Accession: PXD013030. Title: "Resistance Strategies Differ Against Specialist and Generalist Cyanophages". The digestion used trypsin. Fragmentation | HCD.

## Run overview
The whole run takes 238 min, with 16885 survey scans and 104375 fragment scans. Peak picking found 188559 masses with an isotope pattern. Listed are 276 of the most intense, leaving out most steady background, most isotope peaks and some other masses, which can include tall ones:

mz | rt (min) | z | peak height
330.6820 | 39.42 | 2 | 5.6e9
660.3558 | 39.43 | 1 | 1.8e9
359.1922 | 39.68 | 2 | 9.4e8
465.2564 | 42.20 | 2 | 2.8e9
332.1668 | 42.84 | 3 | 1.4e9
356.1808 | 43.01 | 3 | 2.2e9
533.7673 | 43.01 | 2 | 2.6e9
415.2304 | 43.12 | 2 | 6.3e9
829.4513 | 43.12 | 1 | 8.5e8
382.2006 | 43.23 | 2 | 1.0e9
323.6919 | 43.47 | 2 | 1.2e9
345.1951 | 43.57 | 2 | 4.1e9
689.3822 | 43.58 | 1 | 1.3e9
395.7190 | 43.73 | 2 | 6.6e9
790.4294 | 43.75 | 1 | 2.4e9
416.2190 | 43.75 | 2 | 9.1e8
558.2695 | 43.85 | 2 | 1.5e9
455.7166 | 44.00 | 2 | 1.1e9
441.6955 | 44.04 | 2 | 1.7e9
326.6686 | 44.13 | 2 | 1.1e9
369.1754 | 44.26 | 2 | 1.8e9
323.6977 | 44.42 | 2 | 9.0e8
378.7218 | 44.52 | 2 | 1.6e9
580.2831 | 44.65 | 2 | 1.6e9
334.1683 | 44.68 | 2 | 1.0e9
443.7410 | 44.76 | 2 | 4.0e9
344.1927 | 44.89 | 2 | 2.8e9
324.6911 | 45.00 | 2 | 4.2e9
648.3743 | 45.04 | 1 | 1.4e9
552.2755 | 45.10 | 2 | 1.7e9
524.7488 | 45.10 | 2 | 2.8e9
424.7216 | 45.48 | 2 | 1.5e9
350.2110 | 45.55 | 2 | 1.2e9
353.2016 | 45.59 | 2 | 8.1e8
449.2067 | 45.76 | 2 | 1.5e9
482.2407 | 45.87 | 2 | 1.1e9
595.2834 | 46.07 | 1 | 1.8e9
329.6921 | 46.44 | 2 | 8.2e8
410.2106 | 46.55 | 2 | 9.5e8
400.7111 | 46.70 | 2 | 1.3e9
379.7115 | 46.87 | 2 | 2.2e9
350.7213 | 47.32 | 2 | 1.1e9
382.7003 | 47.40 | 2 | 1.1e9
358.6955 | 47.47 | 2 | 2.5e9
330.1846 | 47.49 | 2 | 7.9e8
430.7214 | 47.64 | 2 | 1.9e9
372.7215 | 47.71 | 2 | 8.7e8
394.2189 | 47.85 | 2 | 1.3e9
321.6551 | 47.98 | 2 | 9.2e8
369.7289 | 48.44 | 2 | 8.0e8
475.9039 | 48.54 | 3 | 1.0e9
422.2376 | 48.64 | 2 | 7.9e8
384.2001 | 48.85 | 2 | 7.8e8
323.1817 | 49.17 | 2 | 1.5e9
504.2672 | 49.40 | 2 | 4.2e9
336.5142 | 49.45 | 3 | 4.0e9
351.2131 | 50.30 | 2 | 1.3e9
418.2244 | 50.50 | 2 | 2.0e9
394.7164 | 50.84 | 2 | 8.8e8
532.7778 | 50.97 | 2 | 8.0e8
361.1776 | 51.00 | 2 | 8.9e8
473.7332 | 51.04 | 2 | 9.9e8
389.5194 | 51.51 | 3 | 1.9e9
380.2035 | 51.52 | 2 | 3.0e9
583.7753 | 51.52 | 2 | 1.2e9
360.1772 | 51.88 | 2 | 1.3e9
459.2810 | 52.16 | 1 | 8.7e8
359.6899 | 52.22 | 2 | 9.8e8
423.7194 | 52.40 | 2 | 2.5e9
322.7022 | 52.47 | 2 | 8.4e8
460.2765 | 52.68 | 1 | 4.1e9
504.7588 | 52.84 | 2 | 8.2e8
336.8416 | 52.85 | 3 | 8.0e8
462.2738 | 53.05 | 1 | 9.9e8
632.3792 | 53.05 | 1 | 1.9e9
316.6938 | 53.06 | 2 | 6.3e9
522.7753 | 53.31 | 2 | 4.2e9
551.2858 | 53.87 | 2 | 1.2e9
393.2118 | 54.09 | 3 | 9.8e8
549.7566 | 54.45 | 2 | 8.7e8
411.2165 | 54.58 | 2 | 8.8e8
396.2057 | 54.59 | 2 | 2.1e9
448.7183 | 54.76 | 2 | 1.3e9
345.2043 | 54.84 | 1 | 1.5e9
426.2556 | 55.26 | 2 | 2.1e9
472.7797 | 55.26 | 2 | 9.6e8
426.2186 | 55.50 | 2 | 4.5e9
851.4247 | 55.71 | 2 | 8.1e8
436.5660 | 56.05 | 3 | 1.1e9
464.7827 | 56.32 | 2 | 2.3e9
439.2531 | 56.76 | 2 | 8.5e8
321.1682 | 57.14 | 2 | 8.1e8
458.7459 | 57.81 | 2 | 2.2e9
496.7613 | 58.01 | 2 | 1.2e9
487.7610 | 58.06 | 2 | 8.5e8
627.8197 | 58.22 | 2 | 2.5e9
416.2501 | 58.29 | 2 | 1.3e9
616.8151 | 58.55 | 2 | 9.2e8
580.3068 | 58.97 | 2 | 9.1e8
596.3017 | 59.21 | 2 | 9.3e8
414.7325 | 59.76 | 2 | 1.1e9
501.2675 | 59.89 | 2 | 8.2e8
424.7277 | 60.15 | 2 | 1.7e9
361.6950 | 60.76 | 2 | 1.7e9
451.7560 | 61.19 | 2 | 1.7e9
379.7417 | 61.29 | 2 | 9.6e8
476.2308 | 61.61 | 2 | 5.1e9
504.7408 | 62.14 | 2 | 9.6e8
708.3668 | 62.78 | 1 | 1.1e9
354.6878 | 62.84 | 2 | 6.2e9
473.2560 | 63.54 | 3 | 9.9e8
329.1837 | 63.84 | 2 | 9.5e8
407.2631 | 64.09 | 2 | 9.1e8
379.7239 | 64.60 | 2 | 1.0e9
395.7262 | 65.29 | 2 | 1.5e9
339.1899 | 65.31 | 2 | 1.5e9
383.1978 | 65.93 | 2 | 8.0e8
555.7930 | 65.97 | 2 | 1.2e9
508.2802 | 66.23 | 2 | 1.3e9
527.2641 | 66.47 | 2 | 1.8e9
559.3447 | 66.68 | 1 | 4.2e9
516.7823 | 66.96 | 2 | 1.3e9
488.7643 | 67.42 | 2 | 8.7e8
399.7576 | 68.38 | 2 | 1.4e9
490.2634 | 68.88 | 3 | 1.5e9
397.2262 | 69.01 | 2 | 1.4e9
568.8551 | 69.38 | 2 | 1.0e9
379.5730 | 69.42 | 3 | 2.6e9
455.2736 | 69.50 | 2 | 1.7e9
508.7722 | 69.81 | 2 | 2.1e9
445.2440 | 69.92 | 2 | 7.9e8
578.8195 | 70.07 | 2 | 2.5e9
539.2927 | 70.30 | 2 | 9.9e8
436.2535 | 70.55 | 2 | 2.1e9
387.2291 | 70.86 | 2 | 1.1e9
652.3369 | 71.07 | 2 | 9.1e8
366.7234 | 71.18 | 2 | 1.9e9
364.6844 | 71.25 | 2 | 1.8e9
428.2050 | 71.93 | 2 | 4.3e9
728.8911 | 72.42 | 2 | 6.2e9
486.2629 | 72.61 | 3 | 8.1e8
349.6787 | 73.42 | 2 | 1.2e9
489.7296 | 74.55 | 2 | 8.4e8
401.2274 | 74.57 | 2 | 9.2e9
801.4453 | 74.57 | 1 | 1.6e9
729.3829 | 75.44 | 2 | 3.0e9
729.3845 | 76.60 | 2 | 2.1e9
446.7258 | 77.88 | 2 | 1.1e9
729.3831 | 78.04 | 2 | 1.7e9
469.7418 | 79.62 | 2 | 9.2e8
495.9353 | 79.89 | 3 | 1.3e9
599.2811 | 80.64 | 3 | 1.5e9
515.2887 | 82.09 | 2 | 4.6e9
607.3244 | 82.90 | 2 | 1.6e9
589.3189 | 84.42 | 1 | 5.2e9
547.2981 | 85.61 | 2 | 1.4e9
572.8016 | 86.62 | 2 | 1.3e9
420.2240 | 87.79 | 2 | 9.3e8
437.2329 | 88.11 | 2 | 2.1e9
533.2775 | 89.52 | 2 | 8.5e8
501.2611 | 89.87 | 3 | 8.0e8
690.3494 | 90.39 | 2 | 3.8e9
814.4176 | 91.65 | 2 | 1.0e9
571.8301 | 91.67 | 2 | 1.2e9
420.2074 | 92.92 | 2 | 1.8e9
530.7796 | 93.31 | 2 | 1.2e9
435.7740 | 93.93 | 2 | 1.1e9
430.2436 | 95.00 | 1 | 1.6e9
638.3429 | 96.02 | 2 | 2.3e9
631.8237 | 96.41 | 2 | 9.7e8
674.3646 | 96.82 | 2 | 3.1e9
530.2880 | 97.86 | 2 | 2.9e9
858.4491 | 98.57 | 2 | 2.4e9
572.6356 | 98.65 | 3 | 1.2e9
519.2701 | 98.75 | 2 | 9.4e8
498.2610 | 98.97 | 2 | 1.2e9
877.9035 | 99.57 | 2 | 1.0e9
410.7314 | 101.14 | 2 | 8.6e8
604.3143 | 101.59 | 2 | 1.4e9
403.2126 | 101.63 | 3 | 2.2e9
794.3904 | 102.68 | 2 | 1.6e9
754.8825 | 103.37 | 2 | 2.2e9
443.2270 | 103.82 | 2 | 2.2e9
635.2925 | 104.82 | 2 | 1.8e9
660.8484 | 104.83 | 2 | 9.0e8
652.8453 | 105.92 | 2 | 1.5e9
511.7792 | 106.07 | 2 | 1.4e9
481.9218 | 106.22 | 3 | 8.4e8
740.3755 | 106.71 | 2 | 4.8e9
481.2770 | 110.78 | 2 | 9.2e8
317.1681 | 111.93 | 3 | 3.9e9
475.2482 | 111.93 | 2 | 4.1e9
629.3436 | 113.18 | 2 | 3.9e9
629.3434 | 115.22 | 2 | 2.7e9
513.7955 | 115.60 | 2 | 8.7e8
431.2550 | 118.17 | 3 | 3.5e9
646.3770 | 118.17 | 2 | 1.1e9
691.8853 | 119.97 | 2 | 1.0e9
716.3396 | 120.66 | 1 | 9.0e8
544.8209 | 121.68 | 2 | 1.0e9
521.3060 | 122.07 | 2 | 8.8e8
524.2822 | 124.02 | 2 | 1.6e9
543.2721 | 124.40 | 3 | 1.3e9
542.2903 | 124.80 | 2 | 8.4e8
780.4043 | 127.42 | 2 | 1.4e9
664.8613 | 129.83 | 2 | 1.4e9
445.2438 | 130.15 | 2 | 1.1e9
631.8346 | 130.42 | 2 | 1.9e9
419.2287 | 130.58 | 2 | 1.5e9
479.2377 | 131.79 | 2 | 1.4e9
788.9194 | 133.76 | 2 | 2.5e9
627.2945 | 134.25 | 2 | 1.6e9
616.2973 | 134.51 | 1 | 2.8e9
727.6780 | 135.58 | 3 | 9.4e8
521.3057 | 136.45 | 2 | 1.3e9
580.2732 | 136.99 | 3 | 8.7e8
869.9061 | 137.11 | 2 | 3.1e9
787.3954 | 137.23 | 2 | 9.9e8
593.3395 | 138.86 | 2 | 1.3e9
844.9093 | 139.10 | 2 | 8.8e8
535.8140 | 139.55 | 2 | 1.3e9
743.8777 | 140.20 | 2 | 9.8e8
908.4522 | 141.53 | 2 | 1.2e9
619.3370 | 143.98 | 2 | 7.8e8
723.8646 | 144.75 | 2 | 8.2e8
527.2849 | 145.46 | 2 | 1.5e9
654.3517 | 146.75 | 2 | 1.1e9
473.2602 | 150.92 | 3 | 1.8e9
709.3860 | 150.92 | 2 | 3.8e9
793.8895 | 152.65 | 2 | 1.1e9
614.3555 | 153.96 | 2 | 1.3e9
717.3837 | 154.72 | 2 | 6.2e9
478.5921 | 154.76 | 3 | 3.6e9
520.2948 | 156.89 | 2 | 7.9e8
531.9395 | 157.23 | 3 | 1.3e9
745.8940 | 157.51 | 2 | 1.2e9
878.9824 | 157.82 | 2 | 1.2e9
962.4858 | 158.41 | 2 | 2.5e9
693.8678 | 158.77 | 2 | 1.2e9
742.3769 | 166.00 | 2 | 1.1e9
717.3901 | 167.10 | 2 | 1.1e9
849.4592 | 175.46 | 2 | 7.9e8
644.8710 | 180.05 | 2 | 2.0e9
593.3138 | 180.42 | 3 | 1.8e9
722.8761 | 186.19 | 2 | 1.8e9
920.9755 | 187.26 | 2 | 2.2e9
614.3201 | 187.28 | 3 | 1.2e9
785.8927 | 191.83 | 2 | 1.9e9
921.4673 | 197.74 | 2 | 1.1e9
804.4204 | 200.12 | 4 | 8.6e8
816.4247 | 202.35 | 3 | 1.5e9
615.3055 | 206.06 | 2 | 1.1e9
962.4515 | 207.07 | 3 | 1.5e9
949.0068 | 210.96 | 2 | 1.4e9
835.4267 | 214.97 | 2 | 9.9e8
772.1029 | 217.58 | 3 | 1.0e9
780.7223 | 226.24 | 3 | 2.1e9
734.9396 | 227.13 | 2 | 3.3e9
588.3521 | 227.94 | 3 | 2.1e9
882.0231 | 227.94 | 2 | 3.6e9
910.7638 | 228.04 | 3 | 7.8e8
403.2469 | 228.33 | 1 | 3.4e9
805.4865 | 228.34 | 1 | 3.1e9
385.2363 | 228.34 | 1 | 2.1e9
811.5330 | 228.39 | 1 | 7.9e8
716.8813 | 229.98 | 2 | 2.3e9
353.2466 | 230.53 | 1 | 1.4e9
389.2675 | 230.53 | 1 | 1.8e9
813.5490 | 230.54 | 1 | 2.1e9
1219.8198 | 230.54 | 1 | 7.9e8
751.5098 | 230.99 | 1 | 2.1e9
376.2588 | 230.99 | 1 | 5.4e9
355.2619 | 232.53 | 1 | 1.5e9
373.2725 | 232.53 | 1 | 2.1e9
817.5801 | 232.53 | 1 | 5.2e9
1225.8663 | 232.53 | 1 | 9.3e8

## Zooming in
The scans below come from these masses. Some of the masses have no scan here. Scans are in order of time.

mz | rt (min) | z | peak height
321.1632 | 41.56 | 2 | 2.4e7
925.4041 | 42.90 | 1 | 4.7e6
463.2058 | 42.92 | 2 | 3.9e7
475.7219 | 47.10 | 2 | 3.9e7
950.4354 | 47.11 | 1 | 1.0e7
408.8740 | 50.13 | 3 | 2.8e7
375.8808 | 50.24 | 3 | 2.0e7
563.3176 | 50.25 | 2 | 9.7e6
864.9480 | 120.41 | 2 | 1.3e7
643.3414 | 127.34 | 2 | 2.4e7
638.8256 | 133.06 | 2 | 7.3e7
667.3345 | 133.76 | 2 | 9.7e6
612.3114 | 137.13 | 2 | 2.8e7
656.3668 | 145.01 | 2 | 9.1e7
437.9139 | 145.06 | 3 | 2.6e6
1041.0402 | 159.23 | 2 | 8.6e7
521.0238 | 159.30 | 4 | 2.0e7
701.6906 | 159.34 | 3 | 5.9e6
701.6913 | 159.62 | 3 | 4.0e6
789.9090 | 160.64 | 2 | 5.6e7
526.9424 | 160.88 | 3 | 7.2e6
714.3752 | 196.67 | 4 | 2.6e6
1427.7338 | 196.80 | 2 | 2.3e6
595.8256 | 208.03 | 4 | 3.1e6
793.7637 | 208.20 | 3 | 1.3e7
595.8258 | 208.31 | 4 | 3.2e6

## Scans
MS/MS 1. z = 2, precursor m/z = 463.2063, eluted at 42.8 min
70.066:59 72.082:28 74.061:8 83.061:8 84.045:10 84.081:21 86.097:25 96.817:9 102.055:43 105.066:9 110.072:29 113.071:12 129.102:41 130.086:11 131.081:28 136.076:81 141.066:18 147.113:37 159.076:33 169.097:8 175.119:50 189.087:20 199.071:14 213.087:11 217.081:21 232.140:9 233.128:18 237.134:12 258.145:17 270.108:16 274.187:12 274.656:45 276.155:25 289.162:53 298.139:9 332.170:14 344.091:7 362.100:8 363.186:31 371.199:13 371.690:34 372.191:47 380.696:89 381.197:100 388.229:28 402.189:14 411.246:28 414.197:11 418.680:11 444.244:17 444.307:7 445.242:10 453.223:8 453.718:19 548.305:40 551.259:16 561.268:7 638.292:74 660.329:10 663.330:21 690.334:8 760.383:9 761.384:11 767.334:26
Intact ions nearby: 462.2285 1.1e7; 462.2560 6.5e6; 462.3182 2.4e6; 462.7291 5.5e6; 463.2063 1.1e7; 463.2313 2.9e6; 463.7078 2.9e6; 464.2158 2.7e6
Marked peaks: {"175.119": "y1 +R", "232.140": "y2 +G", "289.162": "y3 +G", "388.229": "y4 +V", "551.259": "y5 +M(diox)", "638.292": "y6 +S", "767.334": "y7 +E", "159.076": "b2 +AS", "371.199": "y4-17", "418.680": "y8-18^2+", "141.066": "b2-18", "270.108": "b3-18", "131.081": "a2", "72.082": "Imm-V", "84.045": "Imm-E-18", "102.055": "Imm-E"}
Shortlist:
  ASESM(diox)VGGR	0.90

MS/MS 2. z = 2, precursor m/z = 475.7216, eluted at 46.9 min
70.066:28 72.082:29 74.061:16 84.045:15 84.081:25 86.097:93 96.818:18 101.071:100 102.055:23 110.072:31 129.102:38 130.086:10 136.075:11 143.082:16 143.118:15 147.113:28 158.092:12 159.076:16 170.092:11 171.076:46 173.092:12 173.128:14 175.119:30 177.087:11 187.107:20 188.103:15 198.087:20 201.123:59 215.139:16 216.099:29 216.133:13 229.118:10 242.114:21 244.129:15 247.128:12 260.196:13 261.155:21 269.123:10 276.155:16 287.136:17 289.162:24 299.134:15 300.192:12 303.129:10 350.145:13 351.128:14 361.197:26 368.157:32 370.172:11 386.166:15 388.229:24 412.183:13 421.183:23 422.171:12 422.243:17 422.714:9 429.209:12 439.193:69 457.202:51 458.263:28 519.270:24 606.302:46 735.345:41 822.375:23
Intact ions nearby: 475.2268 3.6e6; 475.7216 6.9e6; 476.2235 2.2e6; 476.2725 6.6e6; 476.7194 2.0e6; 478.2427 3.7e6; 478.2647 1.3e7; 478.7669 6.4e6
Relative to scan 1, this peptide measures about 25.03 Da heavier. The peaks in common include that scan's y1, y3 and y4.
Marked peaks: {"175.119": "y1 +R", "289.162": "y3 +GG", "388.229": "y4 +V", "519.270": "y5 +M", "606.302": "y6 +S", "735.345": "y7 +E", "822.375": "y8 +S", "216.099": "b2 +(cam)-AS", "158.092": "y1-17", "198.087": "b2-18", "101.071": "a1", "188.103": "a2", "72.082": "Imm-V", "84.045": "Imm-E-18", "102.055": "Imm-E"}
Shortlist:
  (cam)-ASESMVGGR	0.85

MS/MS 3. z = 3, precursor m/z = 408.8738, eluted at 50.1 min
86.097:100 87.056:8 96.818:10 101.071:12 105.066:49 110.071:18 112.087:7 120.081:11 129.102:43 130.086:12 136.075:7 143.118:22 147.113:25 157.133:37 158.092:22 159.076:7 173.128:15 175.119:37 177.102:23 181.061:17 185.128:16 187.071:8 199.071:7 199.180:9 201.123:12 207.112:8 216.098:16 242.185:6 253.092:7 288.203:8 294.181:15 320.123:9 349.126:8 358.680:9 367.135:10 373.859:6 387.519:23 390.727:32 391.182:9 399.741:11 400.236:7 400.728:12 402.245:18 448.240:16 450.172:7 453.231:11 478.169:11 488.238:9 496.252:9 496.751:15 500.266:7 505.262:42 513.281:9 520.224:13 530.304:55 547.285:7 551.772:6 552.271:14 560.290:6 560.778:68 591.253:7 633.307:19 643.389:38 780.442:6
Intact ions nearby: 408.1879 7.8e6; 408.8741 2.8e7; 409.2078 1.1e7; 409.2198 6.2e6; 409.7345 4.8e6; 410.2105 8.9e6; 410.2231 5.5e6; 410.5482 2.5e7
Marked peaks: {"147.113": "y1 +K", "633.307": "y5", "129.102": "y1-18", "130.086": "y1-17", "242.185": "y2-18", "560.290": "y10-17^2+", "86.097": "Imm-L/I", "120.081": "Imm-F"}
Shortlist:
  SGLVFSEDELK at M+1	0.30

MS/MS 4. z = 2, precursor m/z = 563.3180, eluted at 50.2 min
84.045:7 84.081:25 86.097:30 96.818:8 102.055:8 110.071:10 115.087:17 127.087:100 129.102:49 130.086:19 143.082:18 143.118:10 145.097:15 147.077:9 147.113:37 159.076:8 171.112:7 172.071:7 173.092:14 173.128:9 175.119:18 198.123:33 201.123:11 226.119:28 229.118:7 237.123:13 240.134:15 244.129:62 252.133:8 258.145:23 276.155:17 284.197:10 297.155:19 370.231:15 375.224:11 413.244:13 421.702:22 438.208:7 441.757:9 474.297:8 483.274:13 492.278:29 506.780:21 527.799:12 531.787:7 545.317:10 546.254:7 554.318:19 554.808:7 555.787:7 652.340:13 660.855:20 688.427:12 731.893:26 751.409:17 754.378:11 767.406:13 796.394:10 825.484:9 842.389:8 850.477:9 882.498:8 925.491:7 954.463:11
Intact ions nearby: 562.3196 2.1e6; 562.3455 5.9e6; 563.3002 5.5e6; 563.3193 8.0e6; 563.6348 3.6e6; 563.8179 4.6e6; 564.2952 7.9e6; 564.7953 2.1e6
Marked peaks: {"147.113": "y1 +K", "276.155": "y2 +E", "375.224": "y3 +V", "474.297": "y4 +V", "688.427": "y6 +TI", "825.484": "y7 +H", "413.244": "y7^2+", "882.498": "y8 +G", "441.757": "y8^2+", "492.278": "y9^2+ +T", "527.799": "y10^2+ +A", "143.082": "b2 +AA", "244.129": "b3 +T", "438.208": "b5 +GH", "652.340": "b7 +TI", "751.409": "b8 +V", "850.477": "b9 +V", "129.102": "y1-18", "130.086": "y1-17", "258.145": "y2-18", "483.274": "y9-18^2+", "226.119": "b3-18", "115.087": "a2", "554.318": "precursor-18^2+", "554.808": "precursor-17^2+", "145.097": "int(AT-28)", "159.076": "int(TG)", "173.092": "int(AT)", "201.123": "int(VE-28)", "229.118": "int(VE)", "84.045": "Imm-E-18", "84.081": "Imm-K-17", "86.097": "Imm-L/I", "102.055": "Imm-E", "110.071": "Imm-H"}
Shortlist:
  AATGHTIVVEK	0.99

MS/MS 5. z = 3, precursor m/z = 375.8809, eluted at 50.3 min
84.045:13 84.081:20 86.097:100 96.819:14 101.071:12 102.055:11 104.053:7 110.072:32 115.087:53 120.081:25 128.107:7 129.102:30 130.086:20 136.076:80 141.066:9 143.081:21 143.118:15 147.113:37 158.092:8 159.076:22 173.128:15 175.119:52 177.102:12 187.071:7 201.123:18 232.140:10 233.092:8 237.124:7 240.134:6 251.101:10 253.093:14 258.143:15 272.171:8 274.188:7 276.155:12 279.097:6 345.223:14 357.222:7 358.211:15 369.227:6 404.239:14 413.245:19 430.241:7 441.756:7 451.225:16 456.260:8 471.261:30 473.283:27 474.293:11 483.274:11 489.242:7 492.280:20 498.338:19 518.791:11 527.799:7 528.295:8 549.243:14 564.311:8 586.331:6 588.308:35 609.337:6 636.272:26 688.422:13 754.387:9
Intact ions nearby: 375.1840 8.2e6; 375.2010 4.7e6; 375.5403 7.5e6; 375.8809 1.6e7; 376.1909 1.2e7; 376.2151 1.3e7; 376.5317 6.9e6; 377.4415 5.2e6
Same neutral mass as scan 4, at another charge and at about the same time. Shared peaks include that scan's y1, y2, y4, y6, y7^2+, y8^2+, y9^2+ and y10^2+.
Marked peaks: {"147.113": "y1 +K", "276.155": "y2 +E", "474.293": "y4 +VV", "688.422": "y6 +TI", "413.245": "y7^2+ +H", "441.756": "y8^2+ +G", "492.280": "y9^2+ +T", "527.799": "y10^2+ +A", "143.081": "b2 +AA", "129.102": "y1-18", "130.086": "y1-17", "258.143": "y2-18", "404.239": "y7-18^2+", "483.274": "y9-18^2+", "518.791": "y10-18^2+", "115.087": "a2", "84.045": "Imm-E-18", "84.081": "Imm-K-17", "86.097": "Imm-L/I", "102.055": "Imm-E", "110.072": "Imm-H"}
Shortlist:
  AATGHTIVVEK	0.99

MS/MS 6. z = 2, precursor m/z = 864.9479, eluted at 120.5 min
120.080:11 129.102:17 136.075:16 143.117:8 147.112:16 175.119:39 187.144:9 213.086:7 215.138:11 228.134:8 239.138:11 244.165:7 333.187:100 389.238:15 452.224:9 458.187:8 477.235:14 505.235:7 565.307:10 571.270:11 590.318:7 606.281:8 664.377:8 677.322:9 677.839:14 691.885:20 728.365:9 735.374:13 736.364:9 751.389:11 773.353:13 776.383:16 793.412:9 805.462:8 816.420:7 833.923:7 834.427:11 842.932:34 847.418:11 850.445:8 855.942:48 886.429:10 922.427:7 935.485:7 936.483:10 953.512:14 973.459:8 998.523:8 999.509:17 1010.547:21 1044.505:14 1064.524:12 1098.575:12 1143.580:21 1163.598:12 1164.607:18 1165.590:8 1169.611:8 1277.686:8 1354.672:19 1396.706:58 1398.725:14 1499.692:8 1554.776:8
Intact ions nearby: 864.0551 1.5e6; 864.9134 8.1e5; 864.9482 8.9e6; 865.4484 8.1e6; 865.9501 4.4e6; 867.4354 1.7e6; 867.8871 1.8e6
Marked peaks: {"175.119": "y1 +R", "333.187": "y3 +SA", "606.281": "y6 +ASD", "677.322": "y7 +A", "776.383": "y8 +V", "793.412": "y15^2+", "953.512": "b8", "1396.706": "b13", "1554.776": "b15 +SA", "1143.580": "y11-17", "1354.672": "y13-17", "677.839": "y13-17^2+", "728.365": "y14-17^2+", "239.138": "b2-18", "935.485": "b8-18", "936.483": "b8-17", "855.942": "precursor-18^2+", "187.144": "int(LT-28)", "215.138": "int(LT)"}
Shortlist:
  (ac)-TLTPNRVEVAASDSAR	0.90

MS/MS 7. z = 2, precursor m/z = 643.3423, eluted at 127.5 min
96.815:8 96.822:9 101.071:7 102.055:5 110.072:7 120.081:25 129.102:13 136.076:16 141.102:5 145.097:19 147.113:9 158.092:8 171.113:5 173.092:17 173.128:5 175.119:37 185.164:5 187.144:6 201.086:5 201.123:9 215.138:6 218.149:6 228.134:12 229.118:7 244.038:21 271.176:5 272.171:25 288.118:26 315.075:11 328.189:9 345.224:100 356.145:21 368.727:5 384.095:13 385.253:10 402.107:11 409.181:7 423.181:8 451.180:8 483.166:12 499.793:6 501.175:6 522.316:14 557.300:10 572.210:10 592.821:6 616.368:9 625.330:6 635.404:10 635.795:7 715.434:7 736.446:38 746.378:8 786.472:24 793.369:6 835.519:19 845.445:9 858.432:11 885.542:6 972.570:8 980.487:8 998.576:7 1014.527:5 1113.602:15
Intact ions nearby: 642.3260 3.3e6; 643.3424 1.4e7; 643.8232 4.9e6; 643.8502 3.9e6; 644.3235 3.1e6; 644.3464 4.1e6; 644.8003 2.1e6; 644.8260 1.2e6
Marked peaks: {"175.119": "y1 +R", "272.171": "y2 +P", "385.253": "y3 +I", "522.316": "y4 +H", "635.404": "y5 +L", "736.446": "y6 +T", "368.727": "y6^2+", "835.519": "y7 +V", "998.576": "y8 +Y", "499.793": "y8^2+", "1113.602": "y9 +D", "557.300": "y9^2+", "592.821": "y10^2+ +A", "173.092": "b2 +TA", "288.118": "b3 +D", "451.180": "b4 +Y", "1014.527": "b9", "158.092": "y1-17", "746.378": "b7-18", "145.097": "a2", "110.072": "Imm-H", "136.076": "Imm-Y"}
Shortlist:
  TADYVTLHIPR	0.90

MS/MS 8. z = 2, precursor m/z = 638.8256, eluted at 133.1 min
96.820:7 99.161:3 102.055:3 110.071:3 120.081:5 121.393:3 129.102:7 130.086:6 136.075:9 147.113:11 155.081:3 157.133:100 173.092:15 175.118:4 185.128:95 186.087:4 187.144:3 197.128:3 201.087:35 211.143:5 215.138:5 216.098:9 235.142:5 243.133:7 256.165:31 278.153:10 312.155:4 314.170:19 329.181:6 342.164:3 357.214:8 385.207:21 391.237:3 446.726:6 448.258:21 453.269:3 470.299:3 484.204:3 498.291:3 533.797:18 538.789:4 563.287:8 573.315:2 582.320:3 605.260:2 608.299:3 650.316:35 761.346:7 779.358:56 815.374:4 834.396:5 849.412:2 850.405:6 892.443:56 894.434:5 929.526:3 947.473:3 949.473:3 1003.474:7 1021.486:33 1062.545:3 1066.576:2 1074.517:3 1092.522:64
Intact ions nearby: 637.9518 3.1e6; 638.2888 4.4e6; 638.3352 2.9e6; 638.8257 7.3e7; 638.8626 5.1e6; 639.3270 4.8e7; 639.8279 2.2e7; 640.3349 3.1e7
Marked peaks: {"147.113": "y1 +K", "278.153": "y2 +M", "391.237": "y3 +L", "448.258": "y4 +G", "563.287": "y5 +D", "650.316": "y6 +S", "779.358": "y7 +E", "892.443": "y8 +L", "446.726": "y8^2+", "1021.486": "y9 +E", "1092.522": "y10 +A", "185.128": "b2 +AL", "256.165": "b3 +A", "385.207": "b4 +E", "498.291": "b5 +L", "129.102": "y1-18", "130.086": "y1-17", "761.346": "y7-18", "1003.474": "y9-18", "1074.517": "y10-18", "157.133": "a2", "357.214": "a4", "470.299": "a5", "173.092": "int(AE-28)", "201.087": "int(AE)", "215.138": "int(EL-28)", "243.133": "int(EL)", "314.170": "int(LAE)", "102.055": "Imm-E"}
Shortlist:
  ALAELESDGLMK	0.99

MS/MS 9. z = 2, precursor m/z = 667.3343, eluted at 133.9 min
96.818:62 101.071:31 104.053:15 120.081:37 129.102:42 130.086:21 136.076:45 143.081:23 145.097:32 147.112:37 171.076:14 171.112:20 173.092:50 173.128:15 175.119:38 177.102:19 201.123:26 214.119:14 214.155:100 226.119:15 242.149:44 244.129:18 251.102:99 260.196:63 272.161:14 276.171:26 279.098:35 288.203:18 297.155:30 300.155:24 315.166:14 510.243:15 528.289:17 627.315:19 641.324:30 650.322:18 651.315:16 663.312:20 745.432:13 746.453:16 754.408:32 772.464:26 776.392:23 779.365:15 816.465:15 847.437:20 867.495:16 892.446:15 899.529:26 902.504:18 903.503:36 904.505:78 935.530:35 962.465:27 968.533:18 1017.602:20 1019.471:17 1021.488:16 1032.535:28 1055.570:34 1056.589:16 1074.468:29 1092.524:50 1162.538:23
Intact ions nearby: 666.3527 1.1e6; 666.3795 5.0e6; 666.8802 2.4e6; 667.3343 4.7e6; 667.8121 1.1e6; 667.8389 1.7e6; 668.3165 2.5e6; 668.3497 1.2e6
Marked peaks: {"147.112": "y1 +K", "650.322": "y6", "779.365": "y7 +E", "892.446": "y8 +L", "1021.488": "y9 +E", "1092.524": "y10 +A", "242.149": "b2 +(cam)-AL", "129.102": "y1-18", "130.086": "y1-17", "101.071": "a1", "214.155": "a2", "104.053": "Imm-M"}
Shortlist:
  (cam)-ALAELESDGLMK	0.50

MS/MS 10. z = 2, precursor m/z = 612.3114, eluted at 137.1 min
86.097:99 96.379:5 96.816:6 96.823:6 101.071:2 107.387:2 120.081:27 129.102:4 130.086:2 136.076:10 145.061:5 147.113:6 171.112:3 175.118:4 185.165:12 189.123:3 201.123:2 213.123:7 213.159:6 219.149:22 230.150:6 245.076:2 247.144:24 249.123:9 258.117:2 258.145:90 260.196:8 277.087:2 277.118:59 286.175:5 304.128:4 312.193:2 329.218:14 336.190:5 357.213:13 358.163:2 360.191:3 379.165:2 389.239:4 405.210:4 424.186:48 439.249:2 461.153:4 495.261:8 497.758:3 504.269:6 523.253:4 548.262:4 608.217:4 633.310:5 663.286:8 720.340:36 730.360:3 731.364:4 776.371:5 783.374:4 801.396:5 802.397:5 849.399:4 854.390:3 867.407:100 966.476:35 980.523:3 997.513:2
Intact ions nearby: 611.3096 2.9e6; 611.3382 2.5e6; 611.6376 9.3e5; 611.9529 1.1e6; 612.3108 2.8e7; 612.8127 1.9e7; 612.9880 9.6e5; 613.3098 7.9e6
Marked peaks: {"147.113": "y1 +K", "260.196": "y2 +L", "389.239": "y3 +E", "504.269": "y4 +D", "633.310": "y5 +E", "720.340": "y6 +S", "867.407": "y7 +F", "966.476": "y8 +V", "145.061": "b2 +SG", "258.145": "b3 +L", "357.213": "b4 +V", "129.102": "y1-18", "130.086": "y1-17", "849.399": "y7-18", "230.150": "a3", "329.218": "a4", "171.112": "int(GL)", "185.165": "int(LV-28)", "213.159": "int(LV)", "219.149": "int(VF-28)", "245.076": "int(ED)", "247.144": "int(VF)", "358.163": "int(DEL)", "461.153": "int(SEDE)", "86.097": "Imm-L/I", "120.081": "Imm-F"}
Shortlist:
  SGLVFSEDELK	0.99

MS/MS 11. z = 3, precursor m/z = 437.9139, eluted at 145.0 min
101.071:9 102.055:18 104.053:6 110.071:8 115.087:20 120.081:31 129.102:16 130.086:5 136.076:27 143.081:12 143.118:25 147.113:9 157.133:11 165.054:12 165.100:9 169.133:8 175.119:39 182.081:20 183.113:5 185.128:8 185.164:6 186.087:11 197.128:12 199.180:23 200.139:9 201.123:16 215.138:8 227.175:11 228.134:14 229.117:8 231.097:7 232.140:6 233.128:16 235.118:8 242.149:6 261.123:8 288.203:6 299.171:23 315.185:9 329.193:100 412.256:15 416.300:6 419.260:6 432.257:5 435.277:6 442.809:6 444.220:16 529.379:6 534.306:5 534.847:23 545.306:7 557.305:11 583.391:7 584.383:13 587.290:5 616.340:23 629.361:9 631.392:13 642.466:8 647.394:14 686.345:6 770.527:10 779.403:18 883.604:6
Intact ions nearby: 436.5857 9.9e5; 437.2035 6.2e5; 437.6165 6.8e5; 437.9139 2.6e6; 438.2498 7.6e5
Marked peaks: {"175.119": "y1 +R", "232.140": "y2 +G", "329.193": "y3 +P", "165.100": "y3^2+", "444.220": "y4 +D", "557.305": "y5 +L", "686.345": "y6 +E", "228.134": "b2 +VQ", "299.171": "b3 +A", "412.256": "b4 +L", "200.139": "a2", "101.071": "Imm-Q", "102.055": "Imm-E"}
Shortlist:
  VQALITELDPGR	0.99
Another precursor seems to contribute: AAVGQLQLLIKR [z=3] - b2 143.081, b3 242.149, y3 416.300, y4 529.379, y5 642.466, y6 770.527, y7 883.604

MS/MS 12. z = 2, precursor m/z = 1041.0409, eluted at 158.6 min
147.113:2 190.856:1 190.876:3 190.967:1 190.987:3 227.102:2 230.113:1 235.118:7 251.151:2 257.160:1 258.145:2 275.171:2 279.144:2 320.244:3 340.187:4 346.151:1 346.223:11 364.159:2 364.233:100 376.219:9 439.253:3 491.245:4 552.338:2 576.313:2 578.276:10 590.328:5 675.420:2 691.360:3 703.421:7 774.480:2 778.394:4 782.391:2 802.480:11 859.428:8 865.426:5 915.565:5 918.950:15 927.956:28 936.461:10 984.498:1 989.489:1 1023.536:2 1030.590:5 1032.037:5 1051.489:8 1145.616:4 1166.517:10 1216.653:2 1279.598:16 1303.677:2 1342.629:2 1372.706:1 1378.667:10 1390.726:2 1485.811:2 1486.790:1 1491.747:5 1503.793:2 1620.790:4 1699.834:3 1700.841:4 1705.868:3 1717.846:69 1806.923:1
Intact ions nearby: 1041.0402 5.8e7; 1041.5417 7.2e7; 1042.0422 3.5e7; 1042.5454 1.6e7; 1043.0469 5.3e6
Marked peaks: {"147.113": "y1 +K", "275.171": "y2 +Q", "376.219": "y3 +T", "491.245": "y4 +D", "578.276": "y5 +S", "691.360": "y6 +L", "778.394": "y7 +S", "865.426": "y8 +S", "936.461": "y9 +A", "1051.489": "y10 +D", "1166.517": "y11 +D", "1279.598": "y12 +I", "1378.667": "y13 +V", "1491.747": "y14 +L", "1620.790": "y15 +E", "1717.846": "y16 +P", "859.428": "y16^2+", "927.956": "y17^2+ +H", "984.498": "y18^2+ +L", "364.233": "b3 +LLH", "590.328": "b5 +PE", "802.480": "b7 +LV", "915.565": "b8 +I", "1030.590": "b9 +D", "1145.616": "b10 +D", "1216.653": "b11 +A", "1303.677": "b12 +S", "1390.726": "b13 +S", "1503.793": "b14 +L", "1705.868": "b16 +SD", "1806.923": "b17 +T", "257.160": "y2-18", "258.145": "y2-17", "1699.834": "y16-18", "918.950": "y17-18^2+", "346.223": "b3-18", "1372.706": "b13-18", "1032.037": "precursor-18^2+", "227.102": "int(PE)", "230.113": "int(TQ)", "235.118": "int(HP)", "251.151": "int(LH)", "340.187": "int(PEL)", "346.151": "int(HPE-18)", "364.159": "int(HPE)", "439.253": "int(PELV)", "552.338": "int(PELVI)", "1700.841": "y16-18 M+1"}
Shortlist:
  LLHPELVIDDASSLSDTQK	0.99

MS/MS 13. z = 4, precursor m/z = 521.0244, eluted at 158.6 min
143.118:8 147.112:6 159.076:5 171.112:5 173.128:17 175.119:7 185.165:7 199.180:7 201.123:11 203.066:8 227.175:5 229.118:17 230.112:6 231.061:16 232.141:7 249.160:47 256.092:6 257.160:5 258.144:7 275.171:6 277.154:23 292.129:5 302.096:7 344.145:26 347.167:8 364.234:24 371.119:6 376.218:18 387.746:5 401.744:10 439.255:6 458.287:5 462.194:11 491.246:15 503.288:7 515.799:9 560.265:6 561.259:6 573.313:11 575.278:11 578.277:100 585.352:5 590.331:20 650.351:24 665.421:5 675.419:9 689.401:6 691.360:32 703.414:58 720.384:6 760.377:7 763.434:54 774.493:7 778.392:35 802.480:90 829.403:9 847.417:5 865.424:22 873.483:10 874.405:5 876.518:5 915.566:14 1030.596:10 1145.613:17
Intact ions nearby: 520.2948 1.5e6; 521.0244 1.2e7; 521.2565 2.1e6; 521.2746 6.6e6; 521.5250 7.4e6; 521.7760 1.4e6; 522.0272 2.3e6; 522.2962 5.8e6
Same neutral mass as scan 12, in a different charge state and at about the same time. Shared peaks include scan 12's y1, y2, y3, y4, y5, y6, y7 and y8.
Marked peaks: {"147.112": "y1 +K", "275.171": "y2 +Q", "376.218": "y3 +T", "491.246": "y4 +D", "578.277": "y5 +S", "691.360": "y6 +L", "778.392": "y7 +S", "865.424": "y8 +S", "227.175": "b2 +LL", "364.234": "b3 +H", "590.331": "b5 +PE", "703.414": "b6 +L", "802.480": "b7 +V", "401.744": "b7^2+", "915.566": "b8 +I", "458.287": "b8^2+", "1030.596": "b9 +D", "515.799": "b9^2+", "1145.613": "b10 +D", "573.313": "b10^2+", "257.160": "y2-18", "258.144": "y2-17", "560.265": "y5-18", "760.377": "y7-18", "847.417": "y8-18", "199.180": "a2", "675.419": "a6", "159.076": "int(AS)", "173.128": "int(SL-28)", "201.123": "int(SL)", "203.066": "int(SD)", "229.118": "int(ID)", "230.112": "int(TQ)", "231.061": "int(DD)", "302.096": "int(DDA)", "344.145": "int(IDD)", "439.255": "int(PELV)"}
Shortlist:
  LLHPELVIDDASSLSDTQK	0.99

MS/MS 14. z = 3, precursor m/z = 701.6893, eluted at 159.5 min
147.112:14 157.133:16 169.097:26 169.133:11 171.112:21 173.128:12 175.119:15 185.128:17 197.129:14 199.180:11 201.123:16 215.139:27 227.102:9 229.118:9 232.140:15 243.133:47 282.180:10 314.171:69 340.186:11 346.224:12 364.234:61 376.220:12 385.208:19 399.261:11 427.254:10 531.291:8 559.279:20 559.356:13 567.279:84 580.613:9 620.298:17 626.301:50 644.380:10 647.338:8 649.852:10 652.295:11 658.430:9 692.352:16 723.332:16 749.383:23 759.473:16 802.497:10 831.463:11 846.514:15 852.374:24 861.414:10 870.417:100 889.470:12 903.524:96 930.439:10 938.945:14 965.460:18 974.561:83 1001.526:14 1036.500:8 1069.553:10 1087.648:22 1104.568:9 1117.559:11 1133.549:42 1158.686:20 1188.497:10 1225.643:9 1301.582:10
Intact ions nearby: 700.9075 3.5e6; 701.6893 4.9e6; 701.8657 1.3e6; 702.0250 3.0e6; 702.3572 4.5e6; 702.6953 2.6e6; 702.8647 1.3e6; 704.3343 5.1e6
Marked peaks: {"147.112": "y1 +K", "376.220": "y3 +TQ", "1188.497": "y11", "1301.582": "y12 +I", "870.417": "y16^2+", "580.613": "y16^3+", "938.945": "y17^2+ +H", "626.301": "y17^3+", "364.234": "b3 +LLH", "861.414": "y16-18^2+", "930.439": "y17-17^2+", "346.224": "b3-18", "199.180": "a2"}
Shortlist:
  LLHPELVIDDASSLSDTQK plus a sodium ion in place of a proton (+21.982 Da), site not determined	0.40

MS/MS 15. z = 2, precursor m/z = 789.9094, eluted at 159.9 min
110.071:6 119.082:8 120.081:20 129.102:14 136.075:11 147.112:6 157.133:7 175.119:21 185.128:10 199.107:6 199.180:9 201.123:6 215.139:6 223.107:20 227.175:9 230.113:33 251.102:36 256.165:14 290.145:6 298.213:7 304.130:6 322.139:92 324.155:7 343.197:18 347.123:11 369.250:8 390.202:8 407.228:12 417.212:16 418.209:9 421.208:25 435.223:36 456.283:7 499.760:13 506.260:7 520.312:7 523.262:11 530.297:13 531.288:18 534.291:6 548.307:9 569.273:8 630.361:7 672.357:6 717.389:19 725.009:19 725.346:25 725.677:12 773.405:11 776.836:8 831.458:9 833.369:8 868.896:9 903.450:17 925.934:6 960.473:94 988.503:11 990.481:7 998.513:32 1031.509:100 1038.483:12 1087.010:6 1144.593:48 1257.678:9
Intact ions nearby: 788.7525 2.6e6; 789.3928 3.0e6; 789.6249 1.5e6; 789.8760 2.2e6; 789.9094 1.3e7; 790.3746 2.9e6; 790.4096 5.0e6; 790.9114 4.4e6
Marked peaks: {"175.119": "y1 +R", "290.145": "y2 +D", "531.288": "y4 +LQ", "630.361": "y5 +V", "717.389": "y6 +S", "903.450": "y8 +DA", "960.473": "y9 +G", "1031.509": "y10 +A", "1144.593": "y11 +L", "1257.678": "y12 +L", "251.102": "b2 +SY", "322.139": "b3 +A", "435.223": "b4 +L", "548.307": "b5 +L", "304.130": "b3-18", "417.212": "b4-18", "530.297": "b5-18", "223.107": "a2", "407.228": "a4", "520.312": "a5", "157.133": "int(AL-28)", "185.128": "int(AL)", "199.180": "int(LL-28)", "227.175": "int(LL)", "298.213": "int(ALL)", "369.250": "int(ALLA)", "136.075": "Imm-Y"}
Shortlist:
  SYALLAGDASVLQDR	0.99

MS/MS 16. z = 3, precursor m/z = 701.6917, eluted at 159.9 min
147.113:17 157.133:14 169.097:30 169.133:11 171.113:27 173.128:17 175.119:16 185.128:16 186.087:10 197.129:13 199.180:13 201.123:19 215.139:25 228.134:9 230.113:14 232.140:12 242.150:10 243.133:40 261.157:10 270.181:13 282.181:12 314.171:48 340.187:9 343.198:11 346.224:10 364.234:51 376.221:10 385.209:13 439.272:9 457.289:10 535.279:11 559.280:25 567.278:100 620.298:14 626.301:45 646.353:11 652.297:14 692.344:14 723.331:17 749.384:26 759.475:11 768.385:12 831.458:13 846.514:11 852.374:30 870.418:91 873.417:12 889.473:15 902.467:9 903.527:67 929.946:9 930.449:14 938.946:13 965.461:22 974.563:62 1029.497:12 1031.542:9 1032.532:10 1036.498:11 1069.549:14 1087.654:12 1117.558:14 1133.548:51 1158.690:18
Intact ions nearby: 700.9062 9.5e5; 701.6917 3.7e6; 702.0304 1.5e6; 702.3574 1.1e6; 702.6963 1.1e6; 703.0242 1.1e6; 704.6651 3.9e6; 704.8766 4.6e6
Marked peaks: nothing assigned
Shortlist: no reliable match

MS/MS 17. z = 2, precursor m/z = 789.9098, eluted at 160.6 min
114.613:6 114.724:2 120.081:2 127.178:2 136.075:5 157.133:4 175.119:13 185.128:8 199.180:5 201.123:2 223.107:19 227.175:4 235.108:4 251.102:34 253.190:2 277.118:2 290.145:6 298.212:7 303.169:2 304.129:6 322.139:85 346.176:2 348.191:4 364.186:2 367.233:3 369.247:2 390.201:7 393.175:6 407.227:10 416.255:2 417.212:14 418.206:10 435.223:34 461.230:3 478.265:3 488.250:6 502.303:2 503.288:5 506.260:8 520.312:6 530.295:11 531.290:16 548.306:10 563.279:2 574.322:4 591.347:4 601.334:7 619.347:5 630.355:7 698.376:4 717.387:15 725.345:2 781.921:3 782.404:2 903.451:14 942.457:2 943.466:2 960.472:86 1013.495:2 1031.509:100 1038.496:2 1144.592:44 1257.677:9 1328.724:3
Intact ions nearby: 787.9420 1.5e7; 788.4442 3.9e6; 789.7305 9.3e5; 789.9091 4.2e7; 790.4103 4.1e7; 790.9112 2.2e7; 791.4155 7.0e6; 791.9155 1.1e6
The same precursor as scan 15. Recurring here: scan 15's y4, y5, y6, y8, y9, y10, y11 and y12.
Marked peaks: {"175.119": "y1 +R", "290.145": "y2 +D", "418.206": "y3 +Q", "531.290": "y4 +L", "630.355": "y5 +V", "717.387": "y6 +S", "903.451": "y8 +DA", "960.472": "y9 +G", "1031.509": "y10 +A", "1144.592": "y11 +L", "1257.677": "y12 +L", "1328.724": "y13 +A", "251.102": "b2 +SY", "322.139": "b3 +A", "435.223": "b4 +L", "548.306": "b5 +L", "619.347": "b6 +A", "942.457": "y9-18", "1013.495": "y10-18", "304.129": "b3-18", "417.212": "b4-18", "530.295": "b5-18", "601.334": "b6-18", "223.107": "a2", "407.227": "a4", "520.312": "a5", "591.347": "a6", "157.133": "int(AL-28)", "185.128": "int(AL)", "199.180": "int(LL-28)", "227.175": "int(LL)", "235.108": "int(YA)", "298.212": "int(ALL)", "348.191": "int(YAL)", "369.247": "int(ALLA)", "136.075": "Imm-Y", "943.466": "y9-18 M+1"}
Shortlist:
  SYALLAGDASVLQDR	0.99

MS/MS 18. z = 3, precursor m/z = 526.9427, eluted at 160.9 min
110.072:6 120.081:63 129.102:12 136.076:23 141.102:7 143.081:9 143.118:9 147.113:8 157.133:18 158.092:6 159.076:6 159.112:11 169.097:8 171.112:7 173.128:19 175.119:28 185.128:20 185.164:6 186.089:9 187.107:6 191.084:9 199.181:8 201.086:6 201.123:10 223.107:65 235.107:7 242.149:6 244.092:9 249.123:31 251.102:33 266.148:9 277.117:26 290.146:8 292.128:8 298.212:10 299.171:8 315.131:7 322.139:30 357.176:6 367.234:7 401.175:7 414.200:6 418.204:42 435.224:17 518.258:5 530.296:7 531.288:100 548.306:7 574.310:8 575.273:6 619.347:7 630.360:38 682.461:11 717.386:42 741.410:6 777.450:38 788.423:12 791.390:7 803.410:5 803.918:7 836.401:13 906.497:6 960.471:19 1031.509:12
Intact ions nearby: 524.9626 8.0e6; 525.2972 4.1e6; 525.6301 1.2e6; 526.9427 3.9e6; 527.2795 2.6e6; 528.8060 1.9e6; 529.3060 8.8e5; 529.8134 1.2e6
The same neutral mass as scan 17, at another charge and at about the same time. Shared peaks include scan 17's y1, y2, y3, y4, y5, y6, y9 and y10.
Marked peaks: {"175.119": "y1 +R", "290.146": "y2 +D", "418.204": "y3 +Q", "531.288": "y4 +L", "266.148": "y4^2+", "630.360": "y5 +V", "717.386": "y6 +S", "788.423": "y7 +A", "960.471": "y9 +GD", "1031.509": "y10 +A", "251.102": "b2 +SY", "322.139": "b3 +A", "435.224": "b4 +L", "548.306": "b5 +L", "619.347": "b6 +A", "791.390": "b8 +GD", "158.092": "y1-17", "401.175": "y3-17", "530.296": "b5-18", "223.107": "a2", "157.133": "int(AL-28)", "159.076": "int(AS)", "159.112": "int(SV-28)", "169.097": "int(SV-18)", "185.128": "int(AL)", "187.107": "int(SV)", "235.107": "int(YA)", "242.149": "int(LQ)", "244.092": "int(QD)", "298.212": "int(ALL)", "315.131": "int(AGDA)", "357.176": "int(LQD)", "136.076": "Imm-Y"}
Shortlist:
  SYALLAGDASVLQDR	0.99

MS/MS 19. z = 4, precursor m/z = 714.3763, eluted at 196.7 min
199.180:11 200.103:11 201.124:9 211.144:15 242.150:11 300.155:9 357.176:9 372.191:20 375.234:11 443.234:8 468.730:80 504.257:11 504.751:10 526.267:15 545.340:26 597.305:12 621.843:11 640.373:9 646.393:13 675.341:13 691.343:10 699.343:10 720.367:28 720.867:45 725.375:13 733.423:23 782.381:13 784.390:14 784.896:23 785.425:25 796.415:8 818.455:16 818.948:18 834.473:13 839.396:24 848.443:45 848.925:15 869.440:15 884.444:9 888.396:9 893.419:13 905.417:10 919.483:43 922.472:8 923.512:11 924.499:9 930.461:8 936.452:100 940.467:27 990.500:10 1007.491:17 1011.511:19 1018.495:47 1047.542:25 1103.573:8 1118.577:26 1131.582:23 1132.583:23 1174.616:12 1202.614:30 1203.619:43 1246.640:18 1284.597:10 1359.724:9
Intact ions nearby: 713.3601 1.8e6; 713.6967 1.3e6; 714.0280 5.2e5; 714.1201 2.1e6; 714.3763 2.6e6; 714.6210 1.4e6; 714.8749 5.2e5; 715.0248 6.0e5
Marked peaks: {"375.234": "y3 +TVR", "545.340": "y5 +GL", "646.393": "y6 +T", "733.423": "y7 +S", "848.443": "y8 +D", "919.483": "y9 +A", "1047.542": "y10 +Q", "1118.577": "y11 +A", "1246.640": "y12 +Q", "1359.724": "y13 +L", "785.425": "y15^2+ +PL", "357.176": "b4", "640.373": "b7 +LAV", "869.440": "b10 +DGG", "940.467": "b11 +A", "1011.511": "b12 +A", "1284.597": "b15 +ASD", "922.472": "b11-18", "200.103": "int(GAA)", "300.155": "int(LGE)"}
Shortlist:
  GLGELAVDGGAAASDPLLQAQADSTGLTVR at M+1	0.90

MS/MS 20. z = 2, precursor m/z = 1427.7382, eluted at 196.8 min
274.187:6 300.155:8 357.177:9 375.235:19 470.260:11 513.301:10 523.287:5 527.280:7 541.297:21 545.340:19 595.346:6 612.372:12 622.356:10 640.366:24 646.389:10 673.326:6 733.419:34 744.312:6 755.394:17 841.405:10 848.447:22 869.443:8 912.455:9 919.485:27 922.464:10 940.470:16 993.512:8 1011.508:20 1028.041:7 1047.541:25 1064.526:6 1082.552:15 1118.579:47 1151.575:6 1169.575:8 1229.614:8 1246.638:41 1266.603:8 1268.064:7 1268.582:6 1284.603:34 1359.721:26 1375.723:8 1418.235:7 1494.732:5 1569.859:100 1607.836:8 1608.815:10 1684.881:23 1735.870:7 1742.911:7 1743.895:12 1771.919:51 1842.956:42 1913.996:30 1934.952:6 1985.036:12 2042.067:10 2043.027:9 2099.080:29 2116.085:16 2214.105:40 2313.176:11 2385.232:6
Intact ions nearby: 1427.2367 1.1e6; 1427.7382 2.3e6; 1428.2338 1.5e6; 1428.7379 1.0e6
Marked peaks: {"274.187": "y2 +VR", "375.235": "y3 +T", "545.340": "y5 +GL", "646.389": "y6 +T", "733.419": "y7 +S", "848.447": "y8 +D", "919.485": "y9 +A", "1047.541": "y10 +Q", "1118.579": "y11 +A", "1246.638": "y12 +Q", "1359.721": "y13 +L", "1569.859": "y15 +PL", "1684.881": "y16 +D", "1771.919": "y17 +S", "1842.956": "y18 +A", "1913.996": "y19 +A", "1985.036": "y20 +A", "2042.067": "y21 +G", "2099.080": "y22 +G", "2214.105": "y23 +D", "2313.176": "y24 +V", "357.177": "b4", "470.260": "b5 +L", "541.297": "b6 +A", "640.366": "b7 +V", "755.394": "b8 +D", "869.443": "b10 +GG", "940.470": "b11 +A", "1011.508": "b12 +A", "1082.552": "b13 +A", "1169.575": "b14 +S", "1284.603": "b15 +D", "1494.732": "b17 +PL", "1607.836": "b18 +L", "1735.870": "b19 +Q", "1229.614": "y12-17", "523.287": "b6-18", "622.356": "b7-18", "922.464": "b11-18", "1064.526": "b13-18", "1151.575": "b14-18", "1266.603": "b15-18", "513.301": "a6", "612.372": "a7", "1418.235": "precursor-18^2+", "300.155": "int(LGE)"}
Shortlist:
  GLGELAVDGGAAASDPLLQAQADSTGLTVR at M+1	0.99

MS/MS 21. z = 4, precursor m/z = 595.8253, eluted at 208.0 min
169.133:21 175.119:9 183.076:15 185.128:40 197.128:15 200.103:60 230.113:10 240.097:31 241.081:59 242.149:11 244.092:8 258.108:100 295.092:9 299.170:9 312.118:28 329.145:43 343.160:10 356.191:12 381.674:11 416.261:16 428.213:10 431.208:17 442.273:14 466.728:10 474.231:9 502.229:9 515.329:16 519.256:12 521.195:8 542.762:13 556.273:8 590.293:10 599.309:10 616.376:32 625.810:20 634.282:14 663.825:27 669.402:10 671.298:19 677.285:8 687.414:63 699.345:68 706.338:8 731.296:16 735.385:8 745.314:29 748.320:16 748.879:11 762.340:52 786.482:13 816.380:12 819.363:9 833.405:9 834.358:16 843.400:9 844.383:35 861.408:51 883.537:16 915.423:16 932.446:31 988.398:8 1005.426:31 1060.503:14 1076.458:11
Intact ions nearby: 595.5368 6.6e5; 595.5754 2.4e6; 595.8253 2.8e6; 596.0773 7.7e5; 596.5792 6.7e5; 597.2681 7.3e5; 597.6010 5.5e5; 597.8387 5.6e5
Marked peaks: {"175.119": "y1 +R", "416.261": "y3 +QL", "515.329": "y4 +V", "616.376": "y5 +T", "687.414": "y6 +A", "786.482": "y7 +V", "883.537": "y8 +P", "442.273": "y8^2+", "542.762": "b9^2+", "599.309": "b10^2+ +L", "663.825": "b11^2+ +E", "699.345": "b12^2+ +A", "748.879": "b13^2+ +V", "669.402": "y6-18"}
Shortlist:
  FPQFDAIHQLEAVPVATVQLR at M+1	0.99

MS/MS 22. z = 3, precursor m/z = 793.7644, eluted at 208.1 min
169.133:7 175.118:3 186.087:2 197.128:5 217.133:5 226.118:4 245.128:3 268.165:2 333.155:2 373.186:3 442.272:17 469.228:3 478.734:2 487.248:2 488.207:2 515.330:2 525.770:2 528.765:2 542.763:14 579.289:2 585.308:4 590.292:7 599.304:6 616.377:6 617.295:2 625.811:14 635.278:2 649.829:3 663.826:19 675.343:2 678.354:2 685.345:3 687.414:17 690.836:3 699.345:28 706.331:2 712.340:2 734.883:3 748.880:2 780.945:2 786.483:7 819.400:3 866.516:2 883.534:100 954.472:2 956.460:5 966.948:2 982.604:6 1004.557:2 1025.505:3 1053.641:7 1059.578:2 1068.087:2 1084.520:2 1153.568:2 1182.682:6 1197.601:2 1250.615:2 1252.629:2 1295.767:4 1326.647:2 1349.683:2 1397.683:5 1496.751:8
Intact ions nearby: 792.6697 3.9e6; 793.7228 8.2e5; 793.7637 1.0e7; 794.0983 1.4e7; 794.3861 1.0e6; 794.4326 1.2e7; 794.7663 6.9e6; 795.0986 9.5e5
Marked peaks: {"175.118": "y1 +R", "515.330": "y4 +VQL", "616.377": "y5 +T", "687.414": "y6 +A", "786.483": "y7 +V", "883.534": "y8 +P", "442.272": "y8^2+", "982.604": "y9 +V", "1053.641": "y10 +A", "1182.682": "y11 +E", "1295.767": "y12 +L", "780.945": "y14^2+ +HQ", "1068.087": "y19^2+", "245.128": "b2 +FP", "373.186": "b3 +Q", "635.278": "b5 +FD", "819.400": "b7 +AI", "956.460": "b8 +H", "478.734": "b8^2+", "1084.520": "b9 +Q", "542.763": "b9^2+", "1197.601": "b10 +L", "599.304": "b10^2+", "1326.647": "b11 +E", "663.826": "b11^2+", "1397.683": "b12 +A", "699.345": "b12^2+", "1496.751": "b13 +V", "748.880": "b13^2+", "866.516": "y8-17", "1059.578": "y19-17^2+", "690.836": "b12-17^2+", "217.133": "a2", "169.133": "int(VP-28)", "197.128": "int(VP)", "226.118": "int(PQ)", "268.165": "int(AVP)"}
Shortlist:
  FPQFDAIHQLEAVPVATVQLR	0.99

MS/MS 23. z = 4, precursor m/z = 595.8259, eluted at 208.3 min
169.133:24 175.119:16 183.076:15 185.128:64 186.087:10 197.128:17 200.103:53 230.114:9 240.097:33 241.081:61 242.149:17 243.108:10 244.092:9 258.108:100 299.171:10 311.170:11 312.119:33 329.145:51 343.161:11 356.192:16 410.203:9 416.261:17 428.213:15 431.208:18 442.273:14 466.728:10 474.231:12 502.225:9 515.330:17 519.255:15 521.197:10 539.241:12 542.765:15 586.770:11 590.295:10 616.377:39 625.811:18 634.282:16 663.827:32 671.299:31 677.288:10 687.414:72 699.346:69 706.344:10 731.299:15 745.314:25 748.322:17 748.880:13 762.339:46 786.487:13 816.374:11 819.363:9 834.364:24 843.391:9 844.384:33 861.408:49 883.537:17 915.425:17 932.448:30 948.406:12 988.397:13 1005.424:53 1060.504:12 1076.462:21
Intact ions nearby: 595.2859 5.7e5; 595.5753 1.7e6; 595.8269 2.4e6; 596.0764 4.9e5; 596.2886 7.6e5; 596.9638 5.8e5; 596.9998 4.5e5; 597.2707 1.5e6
Marked peaks: {"175.119": "y1 +R", "416.261": "y3 +QL", "515.330": "y4 +V", "616.377": "y5 +T", "687.414": "y6 +A", "786.487": "y7 +V", "883.537": "y8 +P", "442.273": "y8^2+", "542.765": "b9^2+", "663.827": "b11^2+ +LE", "699.346": "b12^2+ +A", "748.880": "b13^2+ +V", "590.295": "b10-18^2+"}
Shortlist:
  FPQFDAIHQLEAVPVATVQLR at M+1	0.99

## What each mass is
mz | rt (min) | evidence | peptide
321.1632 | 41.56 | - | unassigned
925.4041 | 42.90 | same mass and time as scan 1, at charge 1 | ASESM(diox)VGGR
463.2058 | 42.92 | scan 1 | ASESM(diox)VGGR
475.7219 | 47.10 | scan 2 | (cam)-ASESMVGGR
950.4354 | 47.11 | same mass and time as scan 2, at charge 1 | (cam)-ASESMVGGR
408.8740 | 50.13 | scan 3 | SGLVFSEDELK at M+1 (only a guess)
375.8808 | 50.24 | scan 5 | AATGHTIVVEK
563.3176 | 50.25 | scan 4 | AATGHTIVVEK
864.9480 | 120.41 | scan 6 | (ac)-TLTPNRVEVAASDSAR
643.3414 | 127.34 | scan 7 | TADYVTLHIPR
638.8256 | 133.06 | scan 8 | ALAELESDGLMK
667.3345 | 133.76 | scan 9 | (cam)-ALAELESDGLMK (only a guess)
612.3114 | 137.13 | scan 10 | SGLVFSEDELK
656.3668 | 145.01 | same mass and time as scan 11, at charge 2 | VQALITELDPGR
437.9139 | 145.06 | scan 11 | VQALITELDPGR
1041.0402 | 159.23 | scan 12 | LLHPELVIDDASSLSDTQK
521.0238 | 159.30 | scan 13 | LLHPELVIDDASSLSDTQK
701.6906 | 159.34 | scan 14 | LLHPELVIDDASSLSDTQK with a sodium ion in place of a proton (+21.982 Da) (unlocalised) (only a guess)
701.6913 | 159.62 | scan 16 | unassigned
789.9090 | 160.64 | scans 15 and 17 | SYALLAGDASVLQDR
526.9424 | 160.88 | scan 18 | SYALLAGDASVLQDR
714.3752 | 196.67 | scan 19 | GLGELAVDGGAAASDPLLQAQADSTGLTVR at M+1
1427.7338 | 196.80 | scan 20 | GLGELAVDGGAAASDPLLQAQADSTGLTVR at M+1
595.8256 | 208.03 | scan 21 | FPQFDAIHQLEAVPVATVQLR at M+1
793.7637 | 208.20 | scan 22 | FPQFDAIHQLEAVPVATVQLR
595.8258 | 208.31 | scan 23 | FPQFDAIHQLEAVPVATVQLR at M+1